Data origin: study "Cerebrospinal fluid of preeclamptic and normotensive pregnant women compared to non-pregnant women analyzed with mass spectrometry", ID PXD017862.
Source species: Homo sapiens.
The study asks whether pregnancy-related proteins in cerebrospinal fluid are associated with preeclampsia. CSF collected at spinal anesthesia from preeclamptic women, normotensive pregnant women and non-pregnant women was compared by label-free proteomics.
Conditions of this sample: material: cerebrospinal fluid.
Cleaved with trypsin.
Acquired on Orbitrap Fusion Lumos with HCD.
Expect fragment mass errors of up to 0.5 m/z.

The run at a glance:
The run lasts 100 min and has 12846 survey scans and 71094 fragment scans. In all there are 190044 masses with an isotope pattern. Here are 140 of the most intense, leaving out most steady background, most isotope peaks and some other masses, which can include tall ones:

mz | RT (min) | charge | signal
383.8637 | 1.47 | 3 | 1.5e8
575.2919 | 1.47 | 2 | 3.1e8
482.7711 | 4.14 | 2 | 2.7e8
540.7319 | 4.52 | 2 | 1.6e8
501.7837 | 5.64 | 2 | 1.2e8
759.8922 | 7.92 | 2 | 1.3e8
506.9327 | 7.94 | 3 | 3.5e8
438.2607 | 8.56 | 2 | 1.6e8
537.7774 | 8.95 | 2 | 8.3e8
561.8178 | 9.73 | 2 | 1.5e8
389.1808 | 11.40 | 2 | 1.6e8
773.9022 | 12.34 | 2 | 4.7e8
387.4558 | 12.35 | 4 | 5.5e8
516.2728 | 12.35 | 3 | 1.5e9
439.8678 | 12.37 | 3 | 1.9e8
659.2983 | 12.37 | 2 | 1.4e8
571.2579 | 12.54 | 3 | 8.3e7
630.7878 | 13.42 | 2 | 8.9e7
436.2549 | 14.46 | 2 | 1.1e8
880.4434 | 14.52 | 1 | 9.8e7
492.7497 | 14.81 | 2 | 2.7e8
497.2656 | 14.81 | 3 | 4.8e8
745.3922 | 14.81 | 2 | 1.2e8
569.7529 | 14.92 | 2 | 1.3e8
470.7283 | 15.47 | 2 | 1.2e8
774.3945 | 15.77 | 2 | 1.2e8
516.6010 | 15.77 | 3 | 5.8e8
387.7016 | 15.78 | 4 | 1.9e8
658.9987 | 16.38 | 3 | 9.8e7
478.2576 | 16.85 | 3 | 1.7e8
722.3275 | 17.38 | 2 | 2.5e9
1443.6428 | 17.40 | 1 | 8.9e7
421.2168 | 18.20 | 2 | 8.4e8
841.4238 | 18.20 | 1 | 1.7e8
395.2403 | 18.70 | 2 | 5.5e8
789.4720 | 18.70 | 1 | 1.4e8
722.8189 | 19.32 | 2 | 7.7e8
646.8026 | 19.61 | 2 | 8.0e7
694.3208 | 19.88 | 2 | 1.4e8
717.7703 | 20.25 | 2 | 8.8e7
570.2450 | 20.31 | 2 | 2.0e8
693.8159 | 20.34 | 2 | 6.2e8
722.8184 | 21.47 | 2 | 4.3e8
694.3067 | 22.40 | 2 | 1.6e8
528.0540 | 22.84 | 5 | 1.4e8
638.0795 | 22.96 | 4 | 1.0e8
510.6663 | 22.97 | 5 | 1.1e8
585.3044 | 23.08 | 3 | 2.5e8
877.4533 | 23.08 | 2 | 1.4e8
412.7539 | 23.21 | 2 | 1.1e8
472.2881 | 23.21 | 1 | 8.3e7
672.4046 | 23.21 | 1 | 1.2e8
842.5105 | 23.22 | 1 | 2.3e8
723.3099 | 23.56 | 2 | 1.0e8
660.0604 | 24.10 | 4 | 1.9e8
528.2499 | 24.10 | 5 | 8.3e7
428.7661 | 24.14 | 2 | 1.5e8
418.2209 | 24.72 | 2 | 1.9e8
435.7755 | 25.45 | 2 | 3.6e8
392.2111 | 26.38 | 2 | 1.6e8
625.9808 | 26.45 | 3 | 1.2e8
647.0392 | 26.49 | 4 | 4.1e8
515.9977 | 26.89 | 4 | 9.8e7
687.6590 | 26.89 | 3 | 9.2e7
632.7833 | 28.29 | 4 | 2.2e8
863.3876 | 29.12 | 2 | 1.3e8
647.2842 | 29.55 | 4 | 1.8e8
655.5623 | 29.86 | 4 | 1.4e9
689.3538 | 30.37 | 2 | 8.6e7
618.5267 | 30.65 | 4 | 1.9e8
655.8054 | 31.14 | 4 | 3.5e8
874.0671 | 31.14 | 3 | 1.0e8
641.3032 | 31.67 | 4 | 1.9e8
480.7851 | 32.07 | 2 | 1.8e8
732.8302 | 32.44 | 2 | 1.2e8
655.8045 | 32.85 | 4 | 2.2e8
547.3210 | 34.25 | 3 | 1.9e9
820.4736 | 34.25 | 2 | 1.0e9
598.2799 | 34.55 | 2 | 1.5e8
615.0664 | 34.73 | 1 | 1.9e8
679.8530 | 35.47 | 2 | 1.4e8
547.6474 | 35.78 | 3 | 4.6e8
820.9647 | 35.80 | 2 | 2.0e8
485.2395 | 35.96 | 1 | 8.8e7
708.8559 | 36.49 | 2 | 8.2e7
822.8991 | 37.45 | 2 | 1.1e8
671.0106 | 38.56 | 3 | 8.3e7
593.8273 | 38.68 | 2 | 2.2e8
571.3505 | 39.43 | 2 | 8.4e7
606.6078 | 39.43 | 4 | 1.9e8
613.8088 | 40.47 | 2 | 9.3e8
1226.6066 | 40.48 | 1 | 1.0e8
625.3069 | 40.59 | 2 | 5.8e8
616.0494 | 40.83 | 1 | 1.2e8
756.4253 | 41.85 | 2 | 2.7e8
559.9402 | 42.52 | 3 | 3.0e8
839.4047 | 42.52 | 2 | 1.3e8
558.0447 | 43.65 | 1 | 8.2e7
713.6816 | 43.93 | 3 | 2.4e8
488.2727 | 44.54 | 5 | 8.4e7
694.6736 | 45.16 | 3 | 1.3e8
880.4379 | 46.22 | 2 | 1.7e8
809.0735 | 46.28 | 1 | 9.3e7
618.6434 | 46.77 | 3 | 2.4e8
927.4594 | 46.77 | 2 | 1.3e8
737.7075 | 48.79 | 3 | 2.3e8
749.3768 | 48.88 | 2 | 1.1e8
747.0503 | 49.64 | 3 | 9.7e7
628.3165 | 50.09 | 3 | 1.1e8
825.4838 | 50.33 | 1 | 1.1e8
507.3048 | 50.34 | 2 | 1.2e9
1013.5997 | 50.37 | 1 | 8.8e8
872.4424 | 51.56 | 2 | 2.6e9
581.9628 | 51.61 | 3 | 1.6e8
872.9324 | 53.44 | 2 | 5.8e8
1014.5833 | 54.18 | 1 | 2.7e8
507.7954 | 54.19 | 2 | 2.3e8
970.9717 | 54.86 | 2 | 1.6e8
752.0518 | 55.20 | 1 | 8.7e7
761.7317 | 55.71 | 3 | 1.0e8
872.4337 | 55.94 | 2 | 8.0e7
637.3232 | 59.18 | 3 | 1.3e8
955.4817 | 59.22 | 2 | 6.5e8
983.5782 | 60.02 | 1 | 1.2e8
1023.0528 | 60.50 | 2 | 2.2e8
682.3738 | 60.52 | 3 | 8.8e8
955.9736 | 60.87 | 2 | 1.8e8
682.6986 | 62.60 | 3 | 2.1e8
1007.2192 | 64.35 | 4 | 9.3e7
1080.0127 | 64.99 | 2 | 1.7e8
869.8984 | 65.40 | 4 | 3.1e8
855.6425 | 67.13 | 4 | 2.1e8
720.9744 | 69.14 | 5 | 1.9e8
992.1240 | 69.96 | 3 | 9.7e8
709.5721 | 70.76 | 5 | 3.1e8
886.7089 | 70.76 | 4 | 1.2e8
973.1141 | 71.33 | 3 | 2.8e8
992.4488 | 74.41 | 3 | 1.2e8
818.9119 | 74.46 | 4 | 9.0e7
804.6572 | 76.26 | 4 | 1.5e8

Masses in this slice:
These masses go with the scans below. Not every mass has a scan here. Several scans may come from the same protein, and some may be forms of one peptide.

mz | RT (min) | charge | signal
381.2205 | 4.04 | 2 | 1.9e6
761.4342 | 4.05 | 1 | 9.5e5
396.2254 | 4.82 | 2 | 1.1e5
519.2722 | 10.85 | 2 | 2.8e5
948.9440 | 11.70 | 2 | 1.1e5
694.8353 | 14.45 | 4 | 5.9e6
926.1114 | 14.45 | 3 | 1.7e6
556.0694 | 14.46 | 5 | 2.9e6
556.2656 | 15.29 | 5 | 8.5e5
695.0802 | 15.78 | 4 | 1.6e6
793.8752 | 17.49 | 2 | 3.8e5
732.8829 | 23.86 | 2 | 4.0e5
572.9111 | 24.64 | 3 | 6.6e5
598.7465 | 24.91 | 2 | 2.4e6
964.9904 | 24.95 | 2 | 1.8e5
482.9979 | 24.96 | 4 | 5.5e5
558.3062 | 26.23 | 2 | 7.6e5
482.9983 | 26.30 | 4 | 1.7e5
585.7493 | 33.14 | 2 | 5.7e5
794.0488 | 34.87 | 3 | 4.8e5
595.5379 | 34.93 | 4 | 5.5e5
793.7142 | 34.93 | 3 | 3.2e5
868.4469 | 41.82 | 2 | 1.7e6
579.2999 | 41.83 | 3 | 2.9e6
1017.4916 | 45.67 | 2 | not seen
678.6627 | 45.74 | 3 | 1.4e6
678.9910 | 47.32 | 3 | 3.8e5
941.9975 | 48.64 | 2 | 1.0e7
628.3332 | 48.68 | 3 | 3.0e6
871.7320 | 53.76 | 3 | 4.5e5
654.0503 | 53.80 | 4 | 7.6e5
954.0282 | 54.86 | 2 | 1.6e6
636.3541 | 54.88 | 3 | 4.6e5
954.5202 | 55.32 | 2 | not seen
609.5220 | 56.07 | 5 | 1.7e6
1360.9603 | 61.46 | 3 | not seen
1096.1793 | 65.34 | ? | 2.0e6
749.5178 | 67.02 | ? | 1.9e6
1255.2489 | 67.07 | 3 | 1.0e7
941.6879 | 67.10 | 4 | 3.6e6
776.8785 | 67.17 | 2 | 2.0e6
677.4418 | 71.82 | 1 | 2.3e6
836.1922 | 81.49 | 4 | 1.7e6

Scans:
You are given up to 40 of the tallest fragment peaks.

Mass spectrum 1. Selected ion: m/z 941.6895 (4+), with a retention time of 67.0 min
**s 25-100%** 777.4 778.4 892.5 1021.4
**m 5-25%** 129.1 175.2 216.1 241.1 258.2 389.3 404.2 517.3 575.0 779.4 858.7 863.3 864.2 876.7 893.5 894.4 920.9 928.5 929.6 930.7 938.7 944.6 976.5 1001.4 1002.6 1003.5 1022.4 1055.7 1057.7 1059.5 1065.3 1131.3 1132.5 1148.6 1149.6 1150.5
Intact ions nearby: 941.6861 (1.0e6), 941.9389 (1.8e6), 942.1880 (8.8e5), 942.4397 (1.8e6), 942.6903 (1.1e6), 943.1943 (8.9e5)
Peak annotations:
175.2: y1
404.2: y3
517.3: y4
777.4: y6
389.3: y6(2+)
892.5: y7
1021.4: y8
1149.6: y9
216.1: b2
1059.5: b11
1065.3: b20(2+)
1003.5: y8-H2O
1132.5: y9-NH3
928.5: b9-NH3
778.4: y6 iso1
893.5: y7 iso1
929.6: b9-NH3 iso1
1022.4: y8 iso1
1150.5: y9 iso1
Peptide candidates:
1. SQETGDLDVGGLQETDKIIEVEEEQEDPYLNDR (fairly high, 90%)
Source protein: Fibulin-1 (FBLN1, P23142)

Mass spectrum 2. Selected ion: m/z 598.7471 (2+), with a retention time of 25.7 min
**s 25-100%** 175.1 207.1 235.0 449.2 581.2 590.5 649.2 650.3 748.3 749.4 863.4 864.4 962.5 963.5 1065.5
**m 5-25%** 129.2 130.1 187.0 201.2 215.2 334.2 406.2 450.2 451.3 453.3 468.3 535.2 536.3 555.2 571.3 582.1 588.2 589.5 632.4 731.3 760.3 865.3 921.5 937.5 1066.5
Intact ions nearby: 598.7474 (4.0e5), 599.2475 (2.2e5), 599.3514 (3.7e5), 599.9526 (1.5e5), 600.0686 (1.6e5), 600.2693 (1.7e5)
Peak annotations:
175.1: y1
406.2: y3
535.2: y4
649.2: y5
748.3: y6
863.4: y7
962.5: y8
1065.5: y9
235.0: b2
334.2: b3
449.2: b4
731.3: y6-NH3
207.1: a2
450.2: b4 iso1
650.3: y5 iso1
749.4: y6 iso1
864.4: y7 iso1
963.5: y8 iso1
1066.5: y9 iso1
Peptide candidates:
1. MCVDVNECQR (high, 99%)
Source protein: Fibulin-1 (FBLN1, P23142)

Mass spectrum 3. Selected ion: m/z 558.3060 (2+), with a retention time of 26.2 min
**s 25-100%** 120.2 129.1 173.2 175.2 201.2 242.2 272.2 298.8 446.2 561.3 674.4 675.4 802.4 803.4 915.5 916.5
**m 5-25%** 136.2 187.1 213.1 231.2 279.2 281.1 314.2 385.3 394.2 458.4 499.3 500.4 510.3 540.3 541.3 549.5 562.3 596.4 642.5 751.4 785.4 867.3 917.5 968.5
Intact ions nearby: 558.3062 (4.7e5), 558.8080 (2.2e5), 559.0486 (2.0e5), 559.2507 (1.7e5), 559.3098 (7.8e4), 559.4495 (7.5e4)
Peak annotations:
175.2: y1
272.2: y2
446.2: y4
561.3: y5
281.1: y5(2+)
674.4: y6
802.4: y7
915.5: y8
458.4: y8(2+)
201.2: b2
314.2: b3
785.4: y7-NH3
173.2: a2
549.5: parent-H2O(2+)
562.3: y5 iso1
675.4: y6 iso1
803.4: y7 iso1
916.5: y8 iso1
Peptide candidates:
1. TVIQLDSSPR (high, 99%)
Source protein: Alpha-mannosidase 2x (MAN2A2, P49641)

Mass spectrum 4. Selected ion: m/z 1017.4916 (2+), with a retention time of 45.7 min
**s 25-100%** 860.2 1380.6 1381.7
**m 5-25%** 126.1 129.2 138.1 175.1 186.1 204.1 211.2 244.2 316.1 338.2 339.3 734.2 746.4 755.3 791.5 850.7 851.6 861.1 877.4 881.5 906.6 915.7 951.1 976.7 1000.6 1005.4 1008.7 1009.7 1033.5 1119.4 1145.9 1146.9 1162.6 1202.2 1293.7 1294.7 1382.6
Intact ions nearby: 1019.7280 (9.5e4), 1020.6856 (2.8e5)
Peak annotations:
175.1: y1
338.2: y2
791.5: y7
1033.5: y9
1162.6: y10
1293.7: y11
1380.6: y12
860.2: y15(2+)
316.1: b2
1008.7: parent-H2O(2+)
1294.7: y11 iso1
1381.7: y12 iso1
Peptide candidates:
1. WEPLKSMEQNGPGLEYR (high, 99%)
Source protein: Neural cell adhesion molecule L1-like protein (CHL1, O00533)

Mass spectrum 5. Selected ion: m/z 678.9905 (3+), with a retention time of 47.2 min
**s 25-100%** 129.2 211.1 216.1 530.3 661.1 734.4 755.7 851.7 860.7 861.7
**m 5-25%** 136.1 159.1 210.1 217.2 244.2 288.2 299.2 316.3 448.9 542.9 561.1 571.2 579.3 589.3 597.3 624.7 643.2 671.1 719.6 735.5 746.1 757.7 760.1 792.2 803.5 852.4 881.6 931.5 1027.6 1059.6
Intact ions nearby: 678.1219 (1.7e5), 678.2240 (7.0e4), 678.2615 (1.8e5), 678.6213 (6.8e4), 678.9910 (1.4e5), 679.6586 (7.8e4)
Peak annotations: nothing assigned
Peptide candidates: none found

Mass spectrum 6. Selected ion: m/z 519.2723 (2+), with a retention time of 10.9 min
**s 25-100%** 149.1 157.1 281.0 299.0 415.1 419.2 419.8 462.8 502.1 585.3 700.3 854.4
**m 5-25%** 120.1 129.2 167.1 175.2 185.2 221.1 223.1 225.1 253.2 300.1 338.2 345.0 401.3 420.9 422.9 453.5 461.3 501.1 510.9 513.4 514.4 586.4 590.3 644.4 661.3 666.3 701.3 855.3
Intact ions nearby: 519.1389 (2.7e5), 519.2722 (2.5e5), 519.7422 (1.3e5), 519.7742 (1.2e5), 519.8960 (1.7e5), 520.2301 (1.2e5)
Peak annotations:
175.2: y1
401.3: y3
585.3: y5
700.3: y6
419.2: y7(2+)
462.8: y8(2+)
338.2: b3
157.1: y1-H2O
701.3: y6 iso1
Peptide candidates:
1. LSHDALPER (high, 99%)
Source protein: Alpha-mannosidase 2x (MAN2A2, P49641)

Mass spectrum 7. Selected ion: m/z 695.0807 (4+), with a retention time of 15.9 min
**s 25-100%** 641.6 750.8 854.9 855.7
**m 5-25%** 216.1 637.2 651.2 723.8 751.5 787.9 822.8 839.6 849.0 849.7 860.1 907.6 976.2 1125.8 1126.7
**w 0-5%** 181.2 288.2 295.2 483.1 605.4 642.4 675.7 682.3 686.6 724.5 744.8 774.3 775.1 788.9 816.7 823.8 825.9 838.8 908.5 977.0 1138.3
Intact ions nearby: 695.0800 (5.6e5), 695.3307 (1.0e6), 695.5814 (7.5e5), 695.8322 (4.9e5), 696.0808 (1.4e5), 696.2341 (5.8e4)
Peak annotations:
288.2: y2
675.7: y12(2+)
723.8: y13(2+)
774.3: y14(2+)
907.6: y16(2+)
976.2: y17(2+)
651.2: y17(3+)
1125.8: y20(2+)
750.8: y20(3+)
822.8: y22(3+)
854.9: y23(3+)
216.1: b2
849.0: y23-H2O(3+)
295.2: b3-H2O
Peptide candidates:
1. SQPSQPSDHHETPPAAPDRNPQ[+0.9840]NIR (low, 40%)
2. SQPSQPSDHHETPPAAPDRNPQN[+0.9840]IR (very low, 25%)
3. SQPSQPSDHHETPPAAPDRN[+0.9840]PQNIR (very low, 20%)
The fragments leave the site open.
Source protein: Neural cell adhesion molecule L1-like protein (CHL1, O00533)

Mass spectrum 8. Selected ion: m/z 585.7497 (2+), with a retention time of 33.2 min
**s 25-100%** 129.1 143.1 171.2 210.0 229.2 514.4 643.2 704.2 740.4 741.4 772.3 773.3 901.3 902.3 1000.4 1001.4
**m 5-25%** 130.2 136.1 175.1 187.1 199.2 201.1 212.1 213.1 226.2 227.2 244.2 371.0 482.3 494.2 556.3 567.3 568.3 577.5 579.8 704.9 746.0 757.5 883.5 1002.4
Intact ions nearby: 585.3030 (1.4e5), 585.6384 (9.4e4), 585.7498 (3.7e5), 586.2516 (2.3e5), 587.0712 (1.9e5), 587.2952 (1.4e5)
Peak annotations: nothing assigned
Peptide candidates: no confident match

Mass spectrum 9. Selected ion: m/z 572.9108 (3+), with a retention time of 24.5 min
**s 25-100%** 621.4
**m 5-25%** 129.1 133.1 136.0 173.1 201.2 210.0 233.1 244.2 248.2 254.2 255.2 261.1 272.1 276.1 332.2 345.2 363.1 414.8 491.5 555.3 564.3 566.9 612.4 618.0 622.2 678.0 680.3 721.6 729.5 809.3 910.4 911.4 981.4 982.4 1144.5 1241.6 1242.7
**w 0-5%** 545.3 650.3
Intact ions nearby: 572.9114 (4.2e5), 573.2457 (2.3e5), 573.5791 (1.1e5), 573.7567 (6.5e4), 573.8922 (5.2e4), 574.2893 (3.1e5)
Peak annotations:
233.1: y3(2+)
680.3: y5
809.3: y6
910.4: y7
981.4: y8
491.5: y8(2+)
1144.5: y9
1241.6: y10
621.4: y10(2+)
414.8: y10(3+)
678.0: y11(2+)
721.6: y12(2+)
276.1: b2
363.1: b3
612.4: y10-H2O(2+)
345.2: b3-H2O
555.3: b5-H2O
618.0: b11-H2O(2+)
248.2: a2
545.3: a5
566.9: parent-H2O(3+)
136.0: imm Y
911.4: y7 iso1
982.4: y8 iso1
1242.7: y10 iso1
Peptide candidates:
1. DC[+57.0215]SLPYATESKEC[+57.0215]R[+0.9840] (very low, 35%)
Source protein: Fibulin-1 (FBLN1, P23142), if the peptide is right

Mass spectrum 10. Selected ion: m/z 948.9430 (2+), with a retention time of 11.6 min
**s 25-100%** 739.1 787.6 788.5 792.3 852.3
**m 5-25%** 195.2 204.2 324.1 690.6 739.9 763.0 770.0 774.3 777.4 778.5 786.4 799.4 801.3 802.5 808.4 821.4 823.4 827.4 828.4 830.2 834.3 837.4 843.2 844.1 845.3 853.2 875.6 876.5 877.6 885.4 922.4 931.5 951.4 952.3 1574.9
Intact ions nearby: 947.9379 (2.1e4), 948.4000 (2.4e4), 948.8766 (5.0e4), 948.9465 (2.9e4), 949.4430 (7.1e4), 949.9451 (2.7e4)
Peak annotations:
951.4: y9
690.6: y13(2+)
739.1: y14(2+)
787.6: y15(2+)
852.3: y16(2+)
195.2: b2
324.1: b3
876.5: y8-H2O
843.2: y16-H2O(2+)
877.6: y8-H2O iso1
952.3: y9 iso1
Peptide candidates:
1. GHQ[+0.9840]PPPEMAGHSLASSHR (medium, 75%)
Source protein: Calsyntenin-3 (CLSTN3, Q9BQT9), if the peptide is right

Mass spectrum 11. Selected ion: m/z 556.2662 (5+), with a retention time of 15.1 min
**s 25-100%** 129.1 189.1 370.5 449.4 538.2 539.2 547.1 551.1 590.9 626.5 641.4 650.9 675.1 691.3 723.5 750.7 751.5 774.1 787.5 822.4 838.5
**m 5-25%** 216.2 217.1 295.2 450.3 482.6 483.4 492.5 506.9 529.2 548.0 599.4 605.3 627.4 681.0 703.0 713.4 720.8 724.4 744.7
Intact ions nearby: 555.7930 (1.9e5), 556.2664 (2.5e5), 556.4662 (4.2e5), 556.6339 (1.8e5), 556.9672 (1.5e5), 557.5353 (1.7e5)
Peak annotations:
449.4: y7(2+)
506.9: y8(2+)
590.9: y10(2+)
675.1: y12(2+)
723.5: y13(2+)
774.1: y14(2+)
838.5: y15(2+)
605.3: y16(3+)
650.9: y17(3+)
750.7: y20(3+)
822.4: y22(3+)
217.1: b2
529.2: b5
713.4: b7
483.4: b9(2+)
189.1: a2
626.5: b6 or y11(2+)
Peptide candidates:
1. SQ[+0.9840]PSQPSDHHETPPAAPDRNPQNIR (low, 45%)
2. SQPSQ[+0.9840]PSDHHETPPAAPDRNPQNIR (very low, 30%)
3. SQPSQPSDHHETPPAAPDRNPQNIR picked at isotope +1 (very low, 20%)
Source protein: Neural cell adhesion molecule L1-like protein (CHL1, O00533)

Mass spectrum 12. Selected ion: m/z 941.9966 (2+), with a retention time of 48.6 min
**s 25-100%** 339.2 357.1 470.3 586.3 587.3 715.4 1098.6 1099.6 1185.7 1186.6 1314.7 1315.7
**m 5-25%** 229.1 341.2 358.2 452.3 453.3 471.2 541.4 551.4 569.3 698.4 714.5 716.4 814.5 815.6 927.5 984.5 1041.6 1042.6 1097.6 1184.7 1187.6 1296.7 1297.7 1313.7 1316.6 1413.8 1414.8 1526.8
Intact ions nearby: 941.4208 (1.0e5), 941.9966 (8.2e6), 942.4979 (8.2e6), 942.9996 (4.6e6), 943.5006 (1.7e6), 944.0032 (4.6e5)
Peak annotations:
569.3: y5
1315.7: y11
1314.7: b12
341.2: b4-NH3
1296.7: b12-H2O
551.4: b6-NH3 or y5-H2O
1316.6: y11 iso1
Peptide candidates:
1. RGGSLPSRHQTHGSHLR (fairly high, 85%)

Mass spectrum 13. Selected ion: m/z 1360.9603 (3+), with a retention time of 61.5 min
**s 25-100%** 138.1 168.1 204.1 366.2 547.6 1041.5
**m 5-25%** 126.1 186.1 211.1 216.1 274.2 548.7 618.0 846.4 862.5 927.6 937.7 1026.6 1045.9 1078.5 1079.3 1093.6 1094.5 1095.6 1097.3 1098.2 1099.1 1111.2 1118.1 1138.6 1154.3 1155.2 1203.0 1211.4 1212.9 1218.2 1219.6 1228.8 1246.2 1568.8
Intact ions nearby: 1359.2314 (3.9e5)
Peak annotations:
168.1: y2(2+)
1093.6: y8
547.6: y8(2+)
862.5: y13(2+)
1097.3: y17(2+)
1154.3: y18(2+)
1218.2: y19(2+)
1045.9: y26(3+)
1246.2: y32(3+)
216.1: b2
618.0: b6
366.2: b7(2+)
846.4: b8
1094.5: y8 iso1
Peptide candidates:
1. SQETGDLDVGGLQETDKIIEVEEEQEDPYLNDRC[+57.0215]R picked at isotope +1 (fairly high, 85%)
Source protein: Fibulin-1 (FBLN1, P23142)

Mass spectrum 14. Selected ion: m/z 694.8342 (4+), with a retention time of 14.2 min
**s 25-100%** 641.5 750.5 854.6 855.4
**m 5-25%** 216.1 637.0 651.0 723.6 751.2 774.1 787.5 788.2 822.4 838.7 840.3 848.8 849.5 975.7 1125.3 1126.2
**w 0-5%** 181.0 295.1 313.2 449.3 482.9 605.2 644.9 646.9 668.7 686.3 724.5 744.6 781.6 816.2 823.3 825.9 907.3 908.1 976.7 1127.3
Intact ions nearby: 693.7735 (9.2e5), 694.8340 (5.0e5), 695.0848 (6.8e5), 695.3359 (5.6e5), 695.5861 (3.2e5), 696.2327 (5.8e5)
Peak annotations:
449.3: y7(2+)
723.6: y13(2+)
774.1: y14(2+)
838.7: y15(2+)
907.3: y16(2+)
605.2: y16(3+)
975.7: y17(2+)
651.0: y17(3+)
1125.3: y20(2+)
750.5: y20(3+)
822.4: y22(3+)
854.6: y23(3+)
216.1: b2
313.2: b3
295.1: b3-H2O
848.8: y23-H2O(3+) or y23-NH3(3+)
Peptide candidates:
1. SQPSQPSDHHETPPAAPDRNPQNIR (fairly high, 90%)
Source protein: Neural cell adhesion molecule L1-like protein (CHL1, O00533)

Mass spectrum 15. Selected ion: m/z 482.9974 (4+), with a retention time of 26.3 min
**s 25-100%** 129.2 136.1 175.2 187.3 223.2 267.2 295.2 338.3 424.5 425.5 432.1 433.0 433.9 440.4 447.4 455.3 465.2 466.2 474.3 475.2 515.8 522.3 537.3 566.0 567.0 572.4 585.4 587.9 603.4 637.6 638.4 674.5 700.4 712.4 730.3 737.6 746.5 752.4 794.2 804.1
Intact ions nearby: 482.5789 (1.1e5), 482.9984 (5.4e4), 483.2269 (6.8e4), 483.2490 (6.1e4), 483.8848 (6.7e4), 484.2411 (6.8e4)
Peak annotations:
175.2: y1
338.3: y2
752.4: y6
522.3: y8(2+)
566.0: y9(2+)
737.6: y12(2+)
794.2: y13(2+)
572.4: y14(3+)
585.4: b5
700.4: b6
187.3: a2
136.1: imm Y
Peptide candidates:
1. TLKIEN[+0.9840]VSYQDKGNYR (fairly high, 95%)
Source protein: Neural cell adhesion molecule L1-like protein (CHL1, O00533)

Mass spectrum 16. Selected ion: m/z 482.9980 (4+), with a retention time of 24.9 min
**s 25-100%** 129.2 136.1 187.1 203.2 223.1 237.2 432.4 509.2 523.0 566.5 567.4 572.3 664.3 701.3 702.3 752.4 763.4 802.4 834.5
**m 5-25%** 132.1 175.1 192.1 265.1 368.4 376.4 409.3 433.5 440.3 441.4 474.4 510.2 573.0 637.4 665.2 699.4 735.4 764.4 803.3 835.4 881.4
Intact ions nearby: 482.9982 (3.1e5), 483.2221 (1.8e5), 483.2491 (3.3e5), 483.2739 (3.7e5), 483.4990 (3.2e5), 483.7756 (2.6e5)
The same precursor as scan 15. A modification may sit on another residue here, which would move the fragments between the two sites. The peaks in common include that scan's y1, y6 and y14(3+).
Peak annotations:
175.1: y1
509.2: y4
637.4: y5
752.4: y6
881.4: y7
441.4: y7(2+)
523.0: y8(2+)
566.5: y9(2+)
572.3: y14(3+)
699.4: b6
474.4: b12(3+)
735.4: y6-NH3
187.1: a2
136.1: imm Y
Peptide candidates:
1. TLKIENVSYQ[+0.9840]DKGNYR (high, 98%)
Source protein: Neural cell adhesion molecule L1-like protein (CHL1, O00533)

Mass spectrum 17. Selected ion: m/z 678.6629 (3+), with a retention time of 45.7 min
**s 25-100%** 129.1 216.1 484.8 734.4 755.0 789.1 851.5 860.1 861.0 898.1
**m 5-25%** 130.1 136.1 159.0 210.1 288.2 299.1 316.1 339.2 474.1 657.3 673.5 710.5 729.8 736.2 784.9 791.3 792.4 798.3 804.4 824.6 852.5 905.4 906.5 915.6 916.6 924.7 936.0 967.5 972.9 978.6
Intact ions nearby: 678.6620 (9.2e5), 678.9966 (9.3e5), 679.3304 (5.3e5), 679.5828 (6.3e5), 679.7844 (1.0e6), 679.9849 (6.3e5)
Same neutral mass as scan 4, in a different charge state and at about the same time. Shared peaks include that scan's b2, y7 and y15(2+).
Peak annotations:
734.4: y6
791.3: y7
905.4: y8
755.0: y13(2+)
860.1: y15(2+)
924.7: y16(2+)
316.1: b2
784.9: b14(2+)
915.6: y16-H2O(2+)
288.2: a2
136.1: imm Y
159.0: imm W
792.4: y7 iso1
Peptide candidates:
1. WEPLKSMEQNGPGLEYR (fairly high, 90%)
Source protein: Neural cell adhesion molecule L1-like protein (CHL1, O00533)

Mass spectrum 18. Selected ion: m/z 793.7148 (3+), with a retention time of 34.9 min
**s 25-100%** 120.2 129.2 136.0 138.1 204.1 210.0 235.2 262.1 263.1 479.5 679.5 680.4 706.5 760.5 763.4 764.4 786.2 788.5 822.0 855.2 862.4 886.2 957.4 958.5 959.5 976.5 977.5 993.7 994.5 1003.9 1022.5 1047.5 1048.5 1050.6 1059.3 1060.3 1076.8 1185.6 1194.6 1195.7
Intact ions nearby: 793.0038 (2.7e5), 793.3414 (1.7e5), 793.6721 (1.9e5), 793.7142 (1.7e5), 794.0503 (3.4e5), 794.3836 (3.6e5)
Peak annotations:
262.1: y2
763.4: y6
862.4: y7
976.5: y8
1047.5: y9
1194.6: y10
679.5: y11(2+)
822.0: y14(2+)
886.2: y15(2+)
993.7: y17(2+)
1059.3: y18(2+)
706.5: y18(3+)
1022.5: b9
1185.6: b10
235.2: a2
120.2: imm F
136.0: imm Y
764.4: y6 iso1
977.5: y8 iso1
1048.5: y9 iso1
1195.7: y10 iso1
Peptide candidates:
1. VYMSQKGDLYFANVEEKDSR (high, 99%)
Source protein: Neural cell adhesion molecule L1-like protein (CHL1, O00533)

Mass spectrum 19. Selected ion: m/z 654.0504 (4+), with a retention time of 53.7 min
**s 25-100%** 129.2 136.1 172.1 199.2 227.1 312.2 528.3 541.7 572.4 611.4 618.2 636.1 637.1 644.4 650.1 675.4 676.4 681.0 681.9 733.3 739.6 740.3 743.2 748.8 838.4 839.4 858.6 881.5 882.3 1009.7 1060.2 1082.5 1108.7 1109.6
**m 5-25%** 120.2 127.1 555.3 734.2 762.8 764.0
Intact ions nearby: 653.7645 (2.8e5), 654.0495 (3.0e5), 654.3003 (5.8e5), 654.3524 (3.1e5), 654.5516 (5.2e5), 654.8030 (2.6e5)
Peak annotations:
312.2: y2
528.3: y4
675.4: y5
838.4: y6
1082.5: y8
541.7: y8(2+)
748.8: y12(2+)
1009.7: y16(2+)
1060.2: y17(2+)
1108.7: y18(2+)
739.6: y18(3+)
172.1: b2
743.2: b7
681.0: b12(2+)
120.2: imm F
136.1: imm Y
676.4: y5 iso1
839.4: y6 iso1
Peptide candidates:
1. GNPEPTFSWTKDGNPFYFTDHR (high, 99%)
Source protein: Neural cell adhesion molecule L1-like protein (CHL1, O00533)

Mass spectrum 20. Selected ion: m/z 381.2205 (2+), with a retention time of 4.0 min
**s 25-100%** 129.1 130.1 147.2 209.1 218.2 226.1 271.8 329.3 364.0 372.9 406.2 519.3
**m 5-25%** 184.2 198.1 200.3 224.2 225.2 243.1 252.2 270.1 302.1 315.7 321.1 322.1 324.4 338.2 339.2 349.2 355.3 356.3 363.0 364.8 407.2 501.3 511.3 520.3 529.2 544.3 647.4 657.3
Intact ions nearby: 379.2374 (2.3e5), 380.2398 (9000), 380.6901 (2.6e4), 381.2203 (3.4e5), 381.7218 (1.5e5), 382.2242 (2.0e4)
Peak annotations:
147.2: y1
218.2: y2
349.2: y3
406.2: y4
519.3: y5
647.4: y6
324.4: y6(2+)
243.1: b2
356.3: b3
544.3: b5
129.1: y1-H2O
501.3: y5-H2O
225.2: b2-H2O
226.1: b2-NH3
338.2: b3-H2O
339.2: b3-NH3
407.2: y4 iso1
520.3: y5 iso1
Peptide candidates:
1. NKLGMAK (high, 99%)
Source protein: Neuronal cell adhesion molecule (NRCAM, Q92823)

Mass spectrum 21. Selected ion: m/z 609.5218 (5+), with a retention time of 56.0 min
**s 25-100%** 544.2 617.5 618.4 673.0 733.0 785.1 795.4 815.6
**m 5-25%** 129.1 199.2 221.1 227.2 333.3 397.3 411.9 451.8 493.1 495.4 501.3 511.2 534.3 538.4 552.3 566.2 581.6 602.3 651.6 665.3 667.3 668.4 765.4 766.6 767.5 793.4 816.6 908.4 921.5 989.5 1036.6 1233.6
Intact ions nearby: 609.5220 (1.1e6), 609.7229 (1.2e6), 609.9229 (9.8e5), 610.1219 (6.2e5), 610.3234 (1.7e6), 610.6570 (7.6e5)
Peak annotations:
501.3: y4
602.3: y5
765.4: y6
451.8: y7(2+)
989.5: y8
495.4: y8(2+)
1233.6: y10
617.5: y10(2+)
815.6: y14(2+)
544.2: y14(3+)
581.6: y15(3+)
795.4: y21(3+)
227.2: b2
651.6: b12(2+)
785.1: b15(2+)
199.2: a2
Peptide candidates:
1. ILTFQGSKTHGMLPGLEPFSHYTLNVR (fairly high, 90%)
Source protein: Neuronal cell adhesion molecule (NRCAM, Q92823)

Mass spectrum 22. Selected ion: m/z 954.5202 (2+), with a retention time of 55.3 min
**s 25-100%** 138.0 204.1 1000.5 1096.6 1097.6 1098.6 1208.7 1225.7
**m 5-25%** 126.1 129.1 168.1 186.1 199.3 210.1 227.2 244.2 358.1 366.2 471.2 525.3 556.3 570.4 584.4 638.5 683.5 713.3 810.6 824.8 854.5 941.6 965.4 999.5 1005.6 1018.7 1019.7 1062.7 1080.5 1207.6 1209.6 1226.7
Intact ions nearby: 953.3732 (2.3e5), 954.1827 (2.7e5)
Peak annotations:
244.2: y2
1000.5: y9
1097.6: y10
1225.7: y11
227.2: b2
471.2: b4
584.4: b5
683.5: b6
1005.6: b9
129.1: y1-H2O
570.4: y5-H2O
1080.5: y10-NH3
1207.6: y11-H2O
1208.7: y11-NH3
199.3: a2
556.3: a5
1098.6: y10 iso1
1209.6: y11-NH3 iso1
1226.7: y11 iso1
Peptide candidates:
1. LLEDLVQPPTITQ[+0.9840]QSPK (low, 45%)
2. LLEDLVQPPTITQQ[+0.9840]SPK (low, 45%)
The fragments leave the site open.
Source protein: Neuronal cell adhesion molecule (NRCAM, Q92823)

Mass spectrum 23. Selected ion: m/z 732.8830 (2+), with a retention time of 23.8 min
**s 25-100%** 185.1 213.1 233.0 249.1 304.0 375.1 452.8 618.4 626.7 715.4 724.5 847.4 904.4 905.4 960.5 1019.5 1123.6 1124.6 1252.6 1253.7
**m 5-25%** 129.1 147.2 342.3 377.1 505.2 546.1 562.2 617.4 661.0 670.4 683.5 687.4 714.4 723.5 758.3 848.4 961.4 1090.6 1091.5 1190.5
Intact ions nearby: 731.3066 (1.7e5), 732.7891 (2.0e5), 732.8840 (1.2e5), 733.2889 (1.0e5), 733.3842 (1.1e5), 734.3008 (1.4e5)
Peak annotations:
147.2: y1
847.4: y7
960.5: y8
1123.6: y9
562.2: y9(2+)
1252.6: y10
626.7: y10(2+)
683.5: y11(2+)
213.1: b2
342.3: b3
505.2: b4
618.4: b5
129.1: y1-H2O
714.4: y6-H2O
185.1: a2
1090.6: a9
715.4: b6-H2O or y6-NH3
848.4: y7 iso1
1124.6: y9 iso1
1253.7: y10 iso1
Peptide candidates:
1. VLEYLN[+0.9840]QEKAEK (low, 55%)
2. VLEYLNQ[+0.9840]EKAEK (low, 40%)
The fragments leave the site open.
Source protein: Secretogranin-2 (SCG2, P13521)

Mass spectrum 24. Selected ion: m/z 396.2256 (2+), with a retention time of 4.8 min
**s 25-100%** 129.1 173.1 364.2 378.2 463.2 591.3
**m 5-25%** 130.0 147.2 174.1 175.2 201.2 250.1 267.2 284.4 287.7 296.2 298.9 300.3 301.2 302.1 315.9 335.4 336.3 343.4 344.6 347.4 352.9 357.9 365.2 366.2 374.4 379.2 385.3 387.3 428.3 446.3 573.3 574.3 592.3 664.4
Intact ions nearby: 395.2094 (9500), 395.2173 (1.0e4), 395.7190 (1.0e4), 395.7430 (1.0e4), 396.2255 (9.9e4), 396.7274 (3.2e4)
Peak annotations:
147.2: y1
250.1: y2
364.2: y3
463.2: y4
591.3: y5
296.2: y5(2+)
352.9: y6(2+)
201.2: b2
428.3: b4
129.1: y1-H2O
574.3: y5-NH3
173.1: a2
301.2: a3
387.3: parent-H2O(2+)
592.3: y5 iso1
Peptide candidates:
1. SLKVNCK (high, 99%)
Source protein: Inter-alpha-trypsin inhibitor heavy chain H1 (ITIH1, P19827)

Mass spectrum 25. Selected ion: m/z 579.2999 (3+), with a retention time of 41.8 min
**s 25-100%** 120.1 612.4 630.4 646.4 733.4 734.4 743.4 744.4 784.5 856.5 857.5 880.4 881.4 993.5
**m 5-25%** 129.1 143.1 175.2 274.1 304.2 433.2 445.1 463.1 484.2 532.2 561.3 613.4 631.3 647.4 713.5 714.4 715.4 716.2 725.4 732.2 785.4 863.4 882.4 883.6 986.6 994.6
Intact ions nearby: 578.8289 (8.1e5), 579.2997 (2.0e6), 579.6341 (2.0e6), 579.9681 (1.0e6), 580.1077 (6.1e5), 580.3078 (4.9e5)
Peak annotations:
175.2: y1
304.2: y2
433.2: y3
532.2: y4
646.4: y5
733.4: y6
880.4: y7
993.5: y8
630.4: b6
743.4: b7
856.5: b8
715.4: y6-H2O
863.4: y7-NH3
612.4: b6-H2O
725.4: b7-H2O
986.6: b9-NH3
120.1: imm F
631.3: b6 iso1
647.4: y5 iso1
734.4: y6 iso1
744.4: b7 iso1
857.5: b8 iso1
881.4: y7 iso1
994.6: y8 iso1
Peptide candidates:
1. KIDGDTIIFSNVQ[+0.9840]ER (high, 99%)
Source protein: Neuronal cell adhesion molecule (NRCAM, Q92823)

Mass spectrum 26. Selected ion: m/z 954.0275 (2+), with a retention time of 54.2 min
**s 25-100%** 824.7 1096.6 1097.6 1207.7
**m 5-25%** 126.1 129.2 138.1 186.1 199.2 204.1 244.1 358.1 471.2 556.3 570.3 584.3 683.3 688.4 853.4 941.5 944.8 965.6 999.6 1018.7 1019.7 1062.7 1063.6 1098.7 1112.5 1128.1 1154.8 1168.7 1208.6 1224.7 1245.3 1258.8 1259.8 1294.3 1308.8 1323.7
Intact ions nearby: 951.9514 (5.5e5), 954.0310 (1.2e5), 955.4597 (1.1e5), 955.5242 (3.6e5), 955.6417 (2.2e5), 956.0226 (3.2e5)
Peak annotations:
244.1: y2
688.4: y6
999.6: y9
1096.6: y10
1224.7: y11
1323.7: y12
471.2: b4
584.3: b5
683.3: b6
570.3: y5-NH3
1207.7: y11-NH3
199.2: a2
556.3: a5
944.8: parent-H2O(2+)
1097.6: y10 iso1
1208.6: y11-NH3 iso1
Peptide candidates:
1. LLEDLVQPPTITQQSPK (fairly high, 90%)
Source protein: Neuronal cell adhesion molecule (NRCAM, Q92823)

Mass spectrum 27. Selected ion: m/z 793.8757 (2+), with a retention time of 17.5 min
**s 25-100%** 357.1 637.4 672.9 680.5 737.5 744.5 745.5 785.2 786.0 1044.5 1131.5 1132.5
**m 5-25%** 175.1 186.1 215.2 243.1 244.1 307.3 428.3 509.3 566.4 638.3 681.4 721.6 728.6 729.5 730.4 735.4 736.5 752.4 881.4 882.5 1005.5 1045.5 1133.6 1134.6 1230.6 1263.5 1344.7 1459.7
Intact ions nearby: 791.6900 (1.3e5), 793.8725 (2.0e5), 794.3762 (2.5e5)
Against scan 15, this peptide measures about 342.22 Da lighter. The peaks in common include scan 15's y1, y6, y9(2+) and y12(2+). Shifted by that mass: that scan's b5 to 243.1 (b2 here).
Peak annotations:
175.1: y1
509.3: y4
637.4: y5
752.4: y6
881.4: y7
1044.5: y8
1131.5: y9
566.4: y9(2+)
1230.6: y10
1344.7: y11
672.9: y11(2+)
737.5: y12(2+)
243.1: b2
357.1: b3
735.4: y6-NH3
215.2: a2
428.3: a4
785.2: parent-H2O(2+)
638.3: y5 iso1
882.5: y7 iso1
1045.5: y8 iso1
1132.5: y9 iso1
Peptide candidates:
1. IENVSYQ[+0.9840]DKGNYR (high, 99%)
Source protein: Neural cell adhesion molecule L1-like protein (CHL1, O00533)

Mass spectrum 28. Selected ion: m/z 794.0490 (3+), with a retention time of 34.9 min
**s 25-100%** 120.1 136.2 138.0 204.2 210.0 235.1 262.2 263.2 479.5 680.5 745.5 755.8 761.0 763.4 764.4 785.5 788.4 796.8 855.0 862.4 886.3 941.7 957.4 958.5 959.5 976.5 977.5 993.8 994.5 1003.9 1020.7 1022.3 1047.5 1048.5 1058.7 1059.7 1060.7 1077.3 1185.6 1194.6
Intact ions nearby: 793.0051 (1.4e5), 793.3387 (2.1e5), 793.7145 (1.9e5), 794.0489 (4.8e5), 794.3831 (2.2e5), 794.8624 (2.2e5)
Peak annotations:
262.2: y2
763.4: y6
862.4: y7
976.5: y8
1047.5: y9
1194.6: y10
886.3: y15(2+)
993.8: y17(2+)
761.0: y19(3+)
1185.6: b10
1059.7: b18(2+)
235.1: a2
120.1: imm F
136.2: imm Y
764.4: y6 iso1
977.5: y8 iso1
1048.5: y9 iso1
Peptide candidates:
1. VYMSQKGDLYFANVEEKDSR picked at isotope +1 (high, 99%)
Source protein: Neural cell adhesion molecule L1-like protein (CHL1, O00533)

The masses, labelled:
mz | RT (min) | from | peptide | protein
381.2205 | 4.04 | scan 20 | NKLGMAK | NRCAM
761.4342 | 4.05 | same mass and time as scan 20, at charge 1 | NKLGMAK | NRCAM
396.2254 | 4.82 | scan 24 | SLKVNCK | ITIH1
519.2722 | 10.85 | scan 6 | LSHDALPER | MAN2A2
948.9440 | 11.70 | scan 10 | GHQ[+0.9840]PPPEMAGHSLASSHR (uncertain) | CLSTN3, if the peptide is right
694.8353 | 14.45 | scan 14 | SQPSQPSDHHETPPAAPDRNPQNIR | CHL1
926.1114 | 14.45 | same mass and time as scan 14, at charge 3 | SQPSQPSDHHETPPAAPDRNPQNIR | CHL1
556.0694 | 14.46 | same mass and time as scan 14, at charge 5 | SQPSQPSDHHETPPAAPDRNPQNIR | CHL1
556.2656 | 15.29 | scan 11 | SQ[+0.9840]PSQPSDHHETPPAAPDRNPQNIR (modification uncertain) | CHL1
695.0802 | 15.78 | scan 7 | SQPSQPSDHHETPPAAPDRNPQ[+0.9840]NIR (site uncertain) | CHL1
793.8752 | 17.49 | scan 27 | IENVSYQ[+0.9840]DKGNYR | CHL1
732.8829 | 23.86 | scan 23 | VLEYLN[+0.9840]QEKAEK (site uncertain) | SCG2
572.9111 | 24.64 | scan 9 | DC[+57.0215]SLPYATESKEC[+57.0215]R[+0.9840] (only a guess) | FBLN1, if the peptide is right
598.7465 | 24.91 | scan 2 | MCVDVNECQR | FBLN1
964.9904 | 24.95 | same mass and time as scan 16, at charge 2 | TLKIENVSYQ[+0.9840]DKGNYR | CHL1
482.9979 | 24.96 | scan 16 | TLKIENVSYQ[+0.9840]DKGNYR | CHL1
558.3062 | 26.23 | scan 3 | TVIQLDSSPR | MAN2A2
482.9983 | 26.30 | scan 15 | TLKIEN[+0.9840]VSYQDKGNYR | CHL1
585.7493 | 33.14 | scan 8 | unassigned | -
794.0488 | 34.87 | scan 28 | VYMSQKGDLYFANVEEKDSR picked at isotope +1 | CHL1
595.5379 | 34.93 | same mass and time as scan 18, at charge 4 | VYMSQKGDLYFANVEEKDSR | CHL1
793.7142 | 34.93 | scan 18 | VYMSQKGDLYFANVEEKDSR | CHL1
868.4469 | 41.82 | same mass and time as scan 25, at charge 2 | KIDGDTIIFSNVQ[+0.9840]ER | NRCAM
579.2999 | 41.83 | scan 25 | KIDGDTIIFSNVQ[+0.9840]ER | NRCAM
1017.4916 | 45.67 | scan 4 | WEPLKSMEQNGPGLEYR | CHL1
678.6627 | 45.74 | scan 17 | WEPLKSMEQNGPGLEYR | CHL1
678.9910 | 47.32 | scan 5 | unassigned | -
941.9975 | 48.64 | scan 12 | RGGSLPSRHQTHGSHLR | -
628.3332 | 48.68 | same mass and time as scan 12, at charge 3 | RGGSLPSRHQTHGSHLR | -
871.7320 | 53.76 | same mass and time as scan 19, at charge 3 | GNPEPTFSWTKDGNPFYFTDHR | CHL1
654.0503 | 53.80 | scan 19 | GNPEPTFSWTKDGNPFYFTDHR | CHL1
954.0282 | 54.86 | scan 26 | LLEDLVQPPTITQQSPK | NRCAM
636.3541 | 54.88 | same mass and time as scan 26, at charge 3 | LLEDLVQPPTITQQSPK | NRCAM
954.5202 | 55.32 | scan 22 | LLEDLVQPPTITQ[+0.9840]QSPK (site uncertain) | NRCAM
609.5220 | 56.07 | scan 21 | ILTFQGSKTHGMLPGLEPFSHYTLNVR | NRCAM
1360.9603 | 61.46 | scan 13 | SQETGDLDVGGLQETDKIIEVEEEQEDPYLNDRC[+57.0215]R picked at isotope +1 | FBLN1
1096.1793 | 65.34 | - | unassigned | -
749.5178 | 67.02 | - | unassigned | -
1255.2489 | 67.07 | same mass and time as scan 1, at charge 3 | SQETGDLDVGGLQETDKIIEVEEEQEDPYLNDR | FBLN1
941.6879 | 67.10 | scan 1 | SQETGDLDVGGLQETDKIIEVEEEQEDPYLNDR | FBLN1
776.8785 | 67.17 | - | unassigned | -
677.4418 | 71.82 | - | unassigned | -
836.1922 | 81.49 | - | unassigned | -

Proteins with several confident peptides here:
- Scans 1, 2 and 13: 3 peptides of Fibulin-1 (FBLN1, P23142). These scans cover residues 147-181 and 396-405 of its 703 residues. Scan 9 may belong here too.
- Scans 3 and 6: 2 peptides of Alpha-mannosidase 2x (MAN2A2, P49641). These scans cover residues 630-648 of its 1150 residues.
- Scans 4, 7, 11, 14, 15, 16, 17, 18, 19, 27 and 28: 6 peptides of Neural cell adhesion molecule L1-like protein (CHL1, O00533). These scans cover residues 61-82, 180-199, 294-309, 695-719 and 732-748 of its 1208 residues.
- Scans 20, 21, 22, 25 and 26: 4 peptides of Neuronal cell adhesion molecule (NRCAM, Q92823). These scans cover residues 38-54, 411-425, 529-535 and 903-929 of its 1304 residues.